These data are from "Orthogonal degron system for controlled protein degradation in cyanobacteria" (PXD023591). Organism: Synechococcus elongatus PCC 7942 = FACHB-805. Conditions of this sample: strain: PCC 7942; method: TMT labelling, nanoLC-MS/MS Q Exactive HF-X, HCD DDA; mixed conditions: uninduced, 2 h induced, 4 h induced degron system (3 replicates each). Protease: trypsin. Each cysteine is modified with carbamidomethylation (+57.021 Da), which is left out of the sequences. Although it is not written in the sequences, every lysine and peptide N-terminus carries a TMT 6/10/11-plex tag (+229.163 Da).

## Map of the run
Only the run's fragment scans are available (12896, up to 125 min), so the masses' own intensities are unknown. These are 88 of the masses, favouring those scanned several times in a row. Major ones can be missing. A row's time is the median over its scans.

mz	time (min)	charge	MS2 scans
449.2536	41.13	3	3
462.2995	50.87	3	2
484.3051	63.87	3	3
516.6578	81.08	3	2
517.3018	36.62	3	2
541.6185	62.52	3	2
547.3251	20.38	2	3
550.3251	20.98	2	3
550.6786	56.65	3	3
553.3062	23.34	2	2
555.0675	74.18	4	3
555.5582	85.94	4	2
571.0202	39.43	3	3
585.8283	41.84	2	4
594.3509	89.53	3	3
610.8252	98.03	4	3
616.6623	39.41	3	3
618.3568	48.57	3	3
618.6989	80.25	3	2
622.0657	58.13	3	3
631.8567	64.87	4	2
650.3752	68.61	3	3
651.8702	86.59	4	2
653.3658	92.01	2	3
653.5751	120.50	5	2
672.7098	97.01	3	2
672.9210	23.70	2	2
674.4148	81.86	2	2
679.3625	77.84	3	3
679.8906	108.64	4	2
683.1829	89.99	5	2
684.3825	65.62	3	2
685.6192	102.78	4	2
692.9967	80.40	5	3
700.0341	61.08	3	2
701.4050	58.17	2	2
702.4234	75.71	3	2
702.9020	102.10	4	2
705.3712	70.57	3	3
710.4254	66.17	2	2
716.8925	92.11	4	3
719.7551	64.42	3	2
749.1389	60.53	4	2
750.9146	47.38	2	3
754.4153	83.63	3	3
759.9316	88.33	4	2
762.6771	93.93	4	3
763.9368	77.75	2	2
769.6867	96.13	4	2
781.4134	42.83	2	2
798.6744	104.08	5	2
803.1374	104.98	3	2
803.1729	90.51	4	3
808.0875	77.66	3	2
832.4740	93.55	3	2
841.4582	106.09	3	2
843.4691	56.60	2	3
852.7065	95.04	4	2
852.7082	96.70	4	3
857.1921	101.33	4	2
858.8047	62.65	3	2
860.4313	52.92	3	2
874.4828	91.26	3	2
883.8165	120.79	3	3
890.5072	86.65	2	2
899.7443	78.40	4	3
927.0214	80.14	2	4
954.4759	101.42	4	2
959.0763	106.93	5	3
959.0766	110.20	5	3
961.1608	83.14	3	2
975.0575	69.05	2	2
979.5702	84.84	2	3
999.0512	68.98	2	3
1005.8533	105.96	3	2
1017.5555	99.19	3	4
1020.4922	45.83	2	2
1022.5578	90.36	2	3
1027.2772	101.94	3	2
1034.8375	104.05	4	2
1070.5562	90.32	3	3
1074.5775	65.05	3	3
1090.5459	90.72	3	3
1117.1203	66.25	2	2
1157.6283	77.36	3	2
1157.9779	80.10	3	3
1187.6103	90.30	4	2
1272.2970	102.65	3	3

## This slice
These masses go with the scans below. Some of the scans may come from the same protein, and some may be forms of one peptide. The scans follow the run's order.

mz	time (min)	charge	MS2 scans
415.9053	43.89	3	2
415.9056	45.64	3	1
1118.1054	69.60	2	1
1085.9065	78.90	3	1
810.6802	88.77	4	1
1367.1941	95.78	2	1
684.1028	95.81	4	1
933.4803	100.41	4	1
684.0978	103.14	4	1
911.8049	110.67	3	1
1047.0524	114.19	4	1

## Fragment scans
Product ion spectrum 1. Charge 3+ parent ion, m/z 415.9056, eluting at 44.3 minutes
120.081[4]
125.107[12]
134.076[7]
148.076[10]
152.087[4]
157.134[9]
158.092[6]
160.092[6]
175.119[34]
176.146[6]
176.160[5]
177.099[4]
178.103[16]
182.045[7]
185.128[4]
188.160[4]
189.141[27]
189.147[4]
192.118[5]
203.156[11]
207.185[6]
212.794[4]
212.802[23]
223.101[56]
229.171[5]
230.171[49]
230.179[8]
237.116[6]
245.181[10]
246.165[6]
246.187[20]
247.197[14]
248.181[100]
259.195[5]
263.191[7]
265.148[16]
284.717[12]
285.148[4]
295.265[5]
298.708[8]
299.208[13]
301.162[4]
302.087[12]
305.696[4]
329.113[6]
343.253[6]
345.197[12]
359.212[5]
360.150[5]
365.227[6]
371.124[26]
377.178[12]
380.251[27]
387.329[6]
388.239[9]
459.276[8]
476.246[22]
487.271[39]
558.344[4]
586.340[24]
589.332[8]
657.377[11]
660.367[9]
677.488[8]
Annotated peaks: [(175.119, "y1"), (377.178, "y3"), (476.246, "y4"), (589.332, "y5"), (660.367, "y6"), (345.197, "b1"), (487.271, "b3"), (586.340, "b4"), (657.377, "b5"), (158.092, "y1-17"), (360.150, "y3-17"), (388.239, "a2"), (459.276, "a3"), (558.344, "a4"), (230.171, "intact tag")]
First choice: DAAVAIVSDR
Confidence in the match: confident, 99%

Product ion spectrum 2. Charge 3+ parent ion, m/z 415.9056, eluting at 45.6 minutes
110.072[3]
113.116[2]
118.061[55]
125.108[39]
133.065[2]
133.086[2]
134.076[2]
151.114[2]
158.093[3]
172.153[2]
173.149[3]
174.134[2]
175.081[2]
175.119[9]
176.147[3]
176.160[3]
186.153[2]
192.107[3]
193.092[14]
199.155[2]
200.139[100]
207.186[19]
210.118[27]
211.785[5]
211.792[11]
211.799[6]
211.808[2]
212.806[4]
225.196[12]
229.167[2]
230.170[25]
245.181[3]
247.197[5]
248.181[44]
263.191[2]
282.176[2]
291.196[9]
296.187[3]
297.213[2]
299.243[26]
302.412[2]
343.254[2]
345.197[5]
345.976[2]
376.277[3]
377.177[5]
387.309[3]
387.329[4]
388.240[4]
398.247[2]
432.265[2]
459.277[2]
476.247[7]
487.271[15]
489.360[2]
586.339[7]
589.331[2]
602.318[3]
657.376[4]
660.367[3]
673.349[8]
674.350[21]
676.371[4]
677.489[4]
Same precursor as scan 1. Shared peaks include that scan's b3, b4, b5, y1, y3, y4, y5 and y6.
Annotated peaks: [(175.119, "y1"), (377.177, "y3"), (476.247, "y4"), (589.331, "y5"), (660.367, "y6"), (345.197, "b1"), (487.271, "b3"), (586.339, "b4"), (657.376, "b5"), (158.093, "y1-17"), (388.240, "a2"), (459.277, "a3"), (230.170, "intact tag")]
First choice: DAAVAIVSDR
Confidence in the match: fairly confident, 90%

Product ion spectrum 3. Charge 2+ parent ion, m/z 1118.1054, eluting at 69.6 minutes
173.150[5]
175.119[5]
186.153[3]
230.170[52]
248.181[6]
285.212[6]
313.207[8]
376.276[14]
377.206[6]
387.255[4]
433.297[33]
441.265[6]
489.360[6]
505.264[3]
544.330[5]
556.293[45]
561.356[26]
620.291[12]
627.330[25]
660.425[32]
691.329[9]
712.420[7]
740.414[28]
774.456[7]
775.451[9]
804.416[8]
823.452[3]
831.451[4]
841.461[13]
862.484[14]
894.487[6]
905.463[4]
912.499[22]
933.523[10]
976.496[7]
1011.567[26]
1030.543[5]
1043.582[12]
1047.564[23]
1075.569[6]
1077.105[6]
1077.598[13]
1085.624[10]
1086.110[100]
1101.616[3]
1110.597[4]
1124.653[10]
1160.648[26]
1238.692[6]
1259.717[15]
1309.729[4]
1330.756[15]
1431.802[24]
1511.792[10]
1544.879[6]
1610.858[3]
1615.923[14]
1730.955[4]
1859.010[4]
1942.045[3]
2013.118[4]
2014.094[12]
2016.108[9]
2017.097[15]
Annotated peaks: [(376.276, "y1"), (433.297, "y2"), (561.356, "y3"), (660.425, "y4"), (775.451, "y5"), (862.484, "y6"), (933.523, "y7"), (1047.564, "y8"), (1160.648, "y9"), (1259.717, "y10"), (1330.756, "y11"), (1431.802, "y12"), (1544.879, "y13"), (1615.923, "y14"), (1730.955, "y15"), (1859.010, "y16"), (377.206, "b1"), (505.264, "b2"), (620.291, "b3"), (691.329, "b4"), (804.416, "b5"), (905.463, "b6"), (976.496, "b7"), (1075.569, "b8"), (544.330, "y3-17"), (1030.543, "y8-17"), (441.265, "b2-64"), (556.293, "b3-64"), (627.330, "b4-64"), (740.414, "b5-64"), (841.461, "b6-64"), (912.499, "b7-64"), (1011.567, "b8-64"), (1124.653, "b9-64"), (1238.692, "b10-64"), (1309.729, "b11-64"), (1511.792, "b13-64"), (1610.858, "b14-64"), (1086.110, "parent-64(2+)"), (230.170, "intact tag")]
First choice: M(+15.99)QDAITAVINASDVQGK
Confidence in the match: confident, 99%

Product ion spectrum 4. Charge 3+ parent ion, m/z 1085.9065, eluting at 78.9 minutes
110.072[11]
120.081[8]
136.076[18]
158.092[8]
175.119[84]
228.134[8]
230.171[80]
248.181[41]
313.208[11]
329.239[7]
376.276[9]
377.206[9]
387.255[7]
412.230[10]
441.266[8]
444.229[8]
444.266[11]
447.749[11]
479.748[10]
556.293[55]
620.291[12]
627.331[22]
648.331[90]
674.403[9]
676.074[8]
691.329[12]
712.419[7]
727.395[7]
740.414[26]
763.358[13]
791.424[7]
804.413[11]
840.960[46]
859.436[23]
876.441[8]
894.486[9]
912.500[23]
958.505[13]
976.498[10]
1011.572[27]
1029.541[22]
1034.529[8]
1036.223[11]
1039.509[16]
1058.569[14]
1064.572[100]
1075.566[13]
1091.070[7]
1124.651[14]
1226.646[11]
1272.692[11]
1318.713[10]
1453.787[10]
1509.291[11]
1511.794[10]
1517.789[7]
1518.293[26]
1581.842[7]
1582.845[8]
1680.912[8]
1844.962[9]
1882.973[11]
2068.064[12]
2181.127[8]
Compared with scan 3, this peptide measures about 1020.50 Da heavier. The peaks in common include scan 3's b1, b3, b4, b5, b7 and b8. Shifted by that mass: scan 3's y2 to 1453.787 (y11 here), y3 to 1581.842 (y12 here), y4 to 1680.912 (y13 here), y6 to 1882.973 (y15 here), y8 to 2068.064 (y17 here).
Annotated peaks: [(175.119, "y1"), (648.331, "y6"), (763.358, "y7"), (876.441, "y8"), (1039.509, "y9"), (1453.787, "y11"), (727.395, "y11(2+)"), (1581.842, "y12"), (791.424, "y12(2+)"), (1680.912, "y13"), (840.960, "y13(2+)"), (1882.973, "y15"), (2068.064, "y17"), (1034.529, "y17(2+)"), (2181.127, "y18"), (1091.070, "y18(2+)"), (1226.646, "y21(2+)"), (1318.713, "y23(2+)"), (377.206, "b1"), (620.291, "b3"), (691.329, "b4"), (804.413, "b5"), (976.498, "b7"), (1075.566, "b8"), (158.092, "y1-17"), (441.266, "b2-64"), (556.293, "b3-64"), (627.331, "b4-64"), (740.414, "b5-64"), (912.500, "b7-64"), (1011.572, "b8-64"), (1124.651, "b9-64"), (1511.794, "b13-64"), (1064.572, "parent-64(3+)"), (228.134, "internal IN"), (136.076, "immonium Y"), (230.171, "intact tag"), (1582.845, "y12 13C")]
First choice: M(+15.99)QDAITAVINASDVQGKYLDSSALDR
Confidence in the match: confident, 99%

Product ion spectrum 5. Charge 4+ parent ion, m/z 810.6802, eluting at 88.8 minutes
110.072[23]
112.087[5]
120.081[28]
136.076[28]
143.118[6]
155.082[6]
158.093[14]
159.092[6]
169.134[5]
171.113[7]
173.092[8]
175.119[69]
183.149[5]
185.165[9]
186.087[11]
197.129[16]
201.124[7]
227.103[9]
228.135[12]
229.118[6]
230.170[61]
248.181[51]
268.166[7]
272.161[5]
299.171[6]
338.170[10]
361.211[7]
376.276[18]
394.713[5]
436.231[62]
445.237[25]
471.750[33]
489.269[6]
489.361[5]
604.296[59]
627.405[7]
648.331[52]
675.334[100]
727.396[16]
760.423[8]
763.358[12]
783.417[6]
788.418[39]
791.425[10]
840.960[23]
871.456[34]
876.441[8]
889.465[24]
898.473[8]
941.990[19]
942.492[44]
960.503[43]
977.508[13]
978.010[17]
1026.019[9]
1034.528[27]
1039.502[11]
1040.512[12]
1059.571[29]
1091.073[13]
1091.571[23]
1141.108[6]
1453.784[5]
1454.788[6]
Against scan 4, the neutral mass is about 16.01 Da lighter. Shared peaks include scan 4's y8, y9, y11, y11(2+), y12(2+), y13(2+), y17(2+) and y18(2+). Shifted by that mass: that scan's b3 to 604.296, b4 to 675.334, b5 to 788.418, b7 to 960.503, b8 to 1059.571.
Annotated peaks: [(175.119, "y1"), (648.331, "y6"), (763.358, "y7"), (876.441, "y8"), (1039.502, "y9"), (1453.784, "y11"), (727.396, "y11(2+)"), (791.425, "y12(2+)"), (840.960, "y13(2+)"), (898.473, "y14(2+)"), (941.990, "y15(2+)"), (977.508, "y16(2+)"), (1034.528, "y17(2+)"), (1091.073, "y18(2+)"), (361.211, "b1"), (489.269, "b2"), (604.296, "b3"), (675.334, "b4"), (788.418, "b5"), (889.465, "b6"), (960.503, "b7"), (1059.571, "b8"), (158.093, "y1-17"), (1026.019, "y17-17(2+)"), (871.456, "b6-18"), (942.492, "b7-18"), (760.423, "a5"), (143.118, "internal AV-28"), (155.082, "internal TA-18"), (171.113, "internal AV"), (173.092, "internal TA"), (186.087, "internal NA"), (201.124, "internal LD-28"), (228.135, "internal IN"), (229.118, "internal LD"), (272.161, "internal TAV"), (299.171, "internal INA"), (112.087, "immonium R-17"), (136.076, "immonium Y"), (230.170, "intact tag"), (978.010, "y16(2+) 13C"), (1040.512, "y9 13C"), (1091.571, "y18(2+) 13C"), (1454.788, "y11 13C")]
First choice: MQDAITAVINASDVQGKYLDSSALDR
Confidence in the match: confident, 99%

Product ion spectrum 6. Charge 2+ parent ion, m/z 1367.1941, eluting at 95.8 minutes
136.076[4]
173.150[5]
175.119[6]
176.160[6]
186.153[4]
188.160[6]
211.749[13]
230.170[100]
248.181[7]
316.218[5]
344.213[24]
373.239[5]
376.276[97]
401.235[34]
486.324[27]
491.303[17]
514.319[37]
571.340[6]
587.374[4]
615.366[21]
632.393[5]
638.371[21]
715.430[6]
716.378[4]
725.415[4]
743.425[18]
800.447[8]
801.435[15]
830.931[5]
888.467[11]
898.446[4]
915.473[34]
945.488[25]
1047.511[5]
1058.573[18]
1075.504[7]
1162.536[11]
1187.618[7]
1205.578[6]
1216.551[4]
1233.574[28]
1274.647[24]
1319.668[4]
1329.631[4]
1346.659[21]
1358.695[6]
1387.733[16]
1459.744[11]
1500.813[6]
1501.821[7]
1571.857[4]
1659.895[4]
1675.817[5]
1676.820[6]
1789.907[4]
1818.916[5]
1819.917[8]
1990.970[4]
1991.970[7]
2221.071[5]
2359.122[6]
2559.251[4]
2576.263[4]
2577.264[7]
Annotated peaks: [(376.276, "y1"), (491.303, "y2"), (638.371, "y3"), (801.435, "y4"), (888.467, "y5"), (945.488, "y6"), (1058.573, "y7"), (1187.618, "y8"), (1274.647, "y9"), (1387.733, "y10"), (1500.813, "y11"), (1571.857, "y12"), (1818.916, "y14"), (1990.970, "y16"), (344.213, "b1"), (401.235, "b2"), (514.319, "b3"), (615.366, "b4"), (743.425, "b5"), (800.447, "b6"), (915.473, "b7"), (1075.504, "b8"), (1162.536, "b9"), (1233.574, "b10"), (1346.659, "b11"), (1459.744, "b12"), (1675.817, "b14"), (725.415, "b5-18"), (898.446, "b7-17"), (1216.551, "b10-17"), (1329.631, "b11-17"), (316.218, "a1"), (373.239, "a2"), (486.324, "a3"), (587.374, "a4"), (715.430, "a5"), (1047.511, "a8"), (1205.578, "a10"), (136.076, "immonium Y"), (230.170, "intact tag"), (1501.821, "y11 13C"), (1676.820, "b14 13C"), (1819.917, "y14 13C"), (1991.970, "y16 13C")]
First choice: NGITQGDCSAIISELGSYFDK
Confidence in the match: confident, 99%

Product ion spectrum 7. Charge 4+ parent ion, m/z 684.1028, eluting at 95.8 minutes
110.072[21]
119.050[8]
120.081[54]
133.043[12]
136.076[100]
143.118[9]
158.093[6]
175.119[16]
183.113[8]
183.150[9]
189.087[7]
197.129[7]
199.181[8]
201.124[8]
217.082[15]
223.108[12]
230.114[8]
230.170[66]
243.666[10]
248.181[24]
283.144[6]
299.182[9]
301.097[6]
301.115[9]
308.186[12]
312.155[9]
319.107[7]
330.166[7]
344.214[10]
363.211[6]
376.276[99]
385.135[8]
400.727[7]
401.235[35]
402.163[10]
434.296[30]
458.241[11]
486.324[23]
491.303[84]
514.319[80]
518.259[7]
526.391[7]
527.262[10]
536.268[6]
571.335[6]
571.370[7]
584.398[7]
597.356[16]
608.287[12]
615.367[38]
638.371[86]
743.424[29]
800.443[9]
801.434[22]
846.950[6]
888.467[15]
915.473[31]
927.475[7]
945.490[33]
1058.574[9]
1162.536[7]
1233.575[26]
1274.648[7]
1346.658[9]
Same neutral mass as scan 6, at another charge and at about the same time. The peaks in common include scan 6's y1, y2, y3, y4, y5, y6, y7 and y9.
Annotated peaks: [(376.276, "y1"), (491.303, "y2"), (638.371, "y3"), (801.434, "y4"), (888.467, "y5"), (945.490, "y6"), (1058.574, "y7"), (1274.648, "y9"), (344.214, "b1"), (401.235, "b2"), (514.319, "b3"), (615.367, "b4"), (743.424, "b5"), (800.443, "b6"), (915.473, "b7"), (1162.536, "b9"), (1233.575, "b10"), (1346.658, "b11"), (927.475, "y6-18"), (597.356, "b4-18"), (486.324, "a3"), (183.113, "internal IS-18"), (189.087, "internal SE-28"), (201.124, "internal IS"), (217.082, "internal SE"), (230.114, "internal TQ"), (301.097, "internal CSA-18"), (301.115, "internal QGD"), (312.155, "internal ISE-18"), (319.107, "internal CSA"), (330.166, "internal ISE"), (402.163, "internal TQGD"), (120.081, "immonium F"), (133.043, "immonium C(cam)"), (136.076, "immonium Y"), (230.170, "intact tag")]
First choice: NGITQGDCSAIISELGSYFDK
Confidence in the match: confident, 99%

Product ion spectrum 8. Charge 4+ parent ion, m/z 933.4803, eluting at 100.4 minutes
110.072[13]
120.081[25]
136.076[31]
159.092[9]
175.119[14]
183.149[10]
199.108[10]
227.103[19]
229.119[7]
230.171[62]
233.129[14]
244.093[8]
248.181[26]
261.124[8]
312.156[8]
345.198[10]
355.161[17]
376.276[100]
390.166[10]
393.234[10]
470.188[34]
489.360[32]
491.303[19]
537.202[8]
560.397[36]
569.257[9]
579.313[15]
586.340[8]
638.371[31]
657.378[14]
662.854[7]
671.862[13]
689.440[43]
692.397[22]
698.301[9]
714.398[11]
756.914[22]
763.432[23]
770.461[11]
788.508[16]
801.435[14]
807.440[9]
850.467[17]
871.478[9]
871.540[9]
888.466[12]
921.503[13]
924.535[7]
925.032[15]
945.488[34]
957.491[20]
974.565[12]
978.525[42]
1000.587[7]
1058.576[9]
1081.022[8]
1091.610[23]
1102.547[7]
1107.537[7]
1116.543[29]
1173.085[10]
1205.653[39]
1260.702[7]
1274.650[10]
Compared with scan 7, the neutral mass is about 997.51 Da heavier. The peaks in common include that scan's y1, y2, y3, y4, y5, y6, y7 and y9.
Annotated peaks: [(376.276, "y1"), (491.303, "y2"), (638.371, "y3"), (801.435, "y4"), (888.466, "y5"), (945.488, "y6"), (1058.576, "y7"), (1274.650, "y9"), (345.198, "b1"), (586.340, "b4"), (657.378, "b5"), (770.461, "b6"), (662.854, "b11-17(2+)"), (1107.537, "b20-17(2+)"), (120.081, "immonium F"), (136.076, "immonium Y"), (230.171, "intact tag")]
First choice: DAAVAIVSDRNGITQGDCSAIISELGSYFDK
Confidence in the match: fairly confident, 90%

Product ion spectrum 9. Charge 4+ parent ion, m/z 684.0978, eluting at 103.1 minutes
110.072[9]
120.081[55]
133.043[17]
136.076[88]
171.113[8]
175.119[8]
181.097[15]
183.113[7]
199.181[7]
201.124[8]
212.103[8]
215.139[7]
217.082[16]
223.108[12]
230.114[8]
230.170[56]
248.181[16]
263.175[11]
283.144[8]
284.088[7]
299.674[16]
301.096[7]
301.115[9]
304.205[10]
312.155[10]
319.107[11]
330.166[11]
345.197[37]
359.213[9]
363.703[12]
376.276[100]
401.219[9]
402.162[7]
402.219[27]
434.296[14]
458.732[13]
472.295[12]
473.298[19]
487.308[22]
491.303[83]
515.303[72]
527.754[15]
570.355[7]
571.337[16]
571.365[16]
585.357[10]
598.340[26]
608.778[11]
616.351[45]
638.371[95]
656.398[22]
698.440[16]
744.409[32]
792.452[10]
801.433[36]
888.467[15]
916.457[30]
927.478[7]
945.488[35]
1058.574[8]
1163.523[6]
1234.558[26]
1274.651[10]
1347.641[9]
Same neutral mass as scan 6, in a different charge state, but 7 min later. Shared peaks include scan 6's y1, y2, y3, y4, y5, y6, y7 and y9.
Annotated peaks: [(376.276, "y1"), (491.303, "y2"), (638.371, "y3"), (801.433, "y4"), (401.219, "y4(2+)"), (888.467, "y5"), (945.488, "y6"), (1058.574, "y7"), (1274.651, "y9"), (927.478, "y6-18"), (598.340, "b4-17"), (171.113, "internal GI"), (183.113, "internal IS-18"), (201.124, "internal IS"), (212.103, "internal TQ-18"), (215.139, "internal IT"), (217.082, "internal SE"), (230.114, "internal TQ"), (301.096, "internal CSA-18"), (301.115, "internal QGD"), (312.155, "internal ISE-18"), (319.107, "internal CSA"), (330.166, "internal ISE"), (402.162, "internal TQGD"), (120.081, "immonium F"), (133.043, "immonium C(cam)"), (136.076, "immonium Y"), (230.170, "intact tag")]
First choice: NGITQGDCSAIISELGSYFDK
Confidence in the match: fairly confident, 90%

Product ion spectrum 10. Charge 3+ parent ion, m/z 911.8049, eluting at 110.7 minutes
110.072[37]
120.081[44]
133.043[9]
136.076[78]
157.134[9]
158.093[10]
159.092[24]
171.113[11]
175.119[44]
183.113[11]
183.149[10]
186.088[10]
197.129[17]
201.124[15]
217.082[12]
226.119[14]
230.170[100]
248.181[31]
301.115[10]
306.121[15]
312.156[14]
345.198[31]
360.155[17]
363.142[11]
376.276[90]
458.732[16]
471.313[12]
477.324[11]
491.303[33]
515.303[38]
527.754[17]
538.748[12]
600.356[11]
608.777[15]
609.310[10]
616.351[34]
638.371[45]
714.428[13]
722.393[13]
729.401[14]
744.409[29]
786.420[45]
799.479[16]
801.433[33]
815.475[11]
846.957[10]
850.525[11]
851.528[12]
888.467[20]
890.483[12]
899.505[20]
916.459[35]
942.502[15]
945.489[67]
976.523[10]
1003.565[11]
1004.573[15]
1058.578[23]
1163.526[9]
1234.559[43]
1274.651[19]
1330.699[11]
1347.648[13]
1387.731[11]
The same neutral mass as scan 7, in a different charge state, but 15 min later. Shared peaks include scan 7's y1, y2, y3, y4, y5, y6, y7 and y9.
Annotated peaks: [(376.276, "y1"), (491.303, "y2"), (638.371, "y3"), (801.433, "y4"), (888.467, "y5"), (945.489, "y6"), (1058.578, "y7"), (1274.651, "y9"), (1387.731, "y10"), (301.115, "internal QGD"), (120.081, "immonium F"), (133.043, "immonium C(cam)"), (136.076, "immonium Y"), (230.170, "intact tag")]
First choice: NGITQGDCSAIISELGSYFDK
Confidence in the match: confident, 99%
Probable co-eluting peptide: SYELPALPFDYTALAPYITK (3+), giving y2 477.324, b3 609.310, b4 722.393, y5 850.525, b6 890.483, b7 1003.565

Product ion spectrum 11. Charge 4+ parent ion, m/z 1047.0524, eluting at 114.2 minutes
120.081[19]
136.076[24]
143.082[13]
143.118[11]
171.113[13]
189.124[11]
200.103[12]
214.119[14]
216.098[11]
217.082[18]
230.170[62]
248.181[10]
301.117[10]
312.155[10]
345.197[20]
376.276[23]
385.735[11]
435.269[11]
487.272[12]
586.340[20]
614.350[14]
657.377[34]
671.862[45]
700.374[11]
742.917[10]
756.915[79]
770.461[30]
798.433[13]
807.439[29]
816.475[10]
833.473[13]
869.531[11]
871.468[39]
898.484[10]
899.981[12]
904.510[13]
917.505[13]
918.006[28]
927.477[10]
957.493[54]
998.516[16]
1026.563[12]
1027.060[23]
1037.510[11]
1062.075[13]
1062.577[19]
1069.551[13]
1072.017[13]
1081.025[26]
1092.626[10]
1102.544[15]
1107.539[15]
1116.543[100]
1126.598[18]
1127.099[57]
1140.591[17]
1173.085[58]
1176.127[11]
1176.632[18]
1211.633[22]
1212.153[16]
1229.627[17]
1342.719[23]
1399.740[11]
Against scan 8, this peptide measures about 454.29 Da heavier. Recurring here: scan 8's b1, b4, b5 and b6.
Annotated peaks: [(189.124, "y2"), (1092.626, "y9"), (1342.719, "y11"), (671.862, "y11(2+)"), (1399.740, "y12"), (700.374, "y12(2+)"), (756.915, "y13(2+)"), (345.197, "b1"), (487.272, "b3"), (586.340, "b4"), (657.377, "b5"), (770.461, "b6"), (869.531, "b7"), (614.350, "b10(2+)"), (171.113, "y2-18"), (798.433, "b14-17(2+)"), (1072.017, "b19-17(2+)"), (1107.539, "b20-17(2+)"), (214.119, "internal AAA"), (301.117, "internal QGD"), (120.081, "immonium F"), (136.076, "immonium Y"), (230.170, "intact tag")]
First choice: DAAVAIVSDRNGITQGDCSAIISELGSYFDKAAAAVA
Confidence in the match: fairly confident, 90%

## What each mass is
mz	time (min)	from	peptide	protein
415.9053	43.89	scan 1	DAAVAIVSDR	cpcB1 (or a close relative)
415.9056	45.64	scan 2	DAAVAIVSDR	cpcB1 (or a close relative)
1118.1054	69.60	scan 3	M(+15.99)QDAITAVINASDVQGK	apcB
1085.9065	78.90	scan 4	M(+15.99)QDAITAVINASDVQGKYLDSSALDR	apcB
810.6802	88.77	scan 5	MQDAITAVINASDVQGKYLDSSALDR	apcB
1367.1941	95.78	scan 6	NGITQGDCSAIISELGSYFDK	cpcB1 (or a close relative)
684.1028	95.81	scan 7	NGITQGDCSAIISELGSYFDK	cpcB1 (or a close relative)
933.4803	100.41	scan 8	DAAVAIVSDRNGITQGDCSAIISELGSYFDK	cpcB1 (or a close relative)
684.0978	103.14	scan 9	NGITQGDCSAIISELGSYFDK	cpcB1 (or a close relative)
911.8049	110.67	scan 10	NGITQGDCSAIISELGSYFDK	cpcB1 (or a close relative)
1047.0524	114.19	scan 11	DAAVAIVSDRNGITQGDCSAIISELGSYFDKAAAAVA	cpcB1 (or a close relative)

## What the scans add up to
- Scans 1, 2, 6, 7, 8, 9, 10 and 11: 4 peptides of C-phycocyanin beta subunit (cpcB1, P06539). These scans cover residues 137-173 of its 173 residues. Each could also come from a close relative.
- Scans 3, 4 and 5: 2 peptides of Allophycocyanin beta chain (apcB, P06113). These scans cover residues 1-26 of its 161 residues.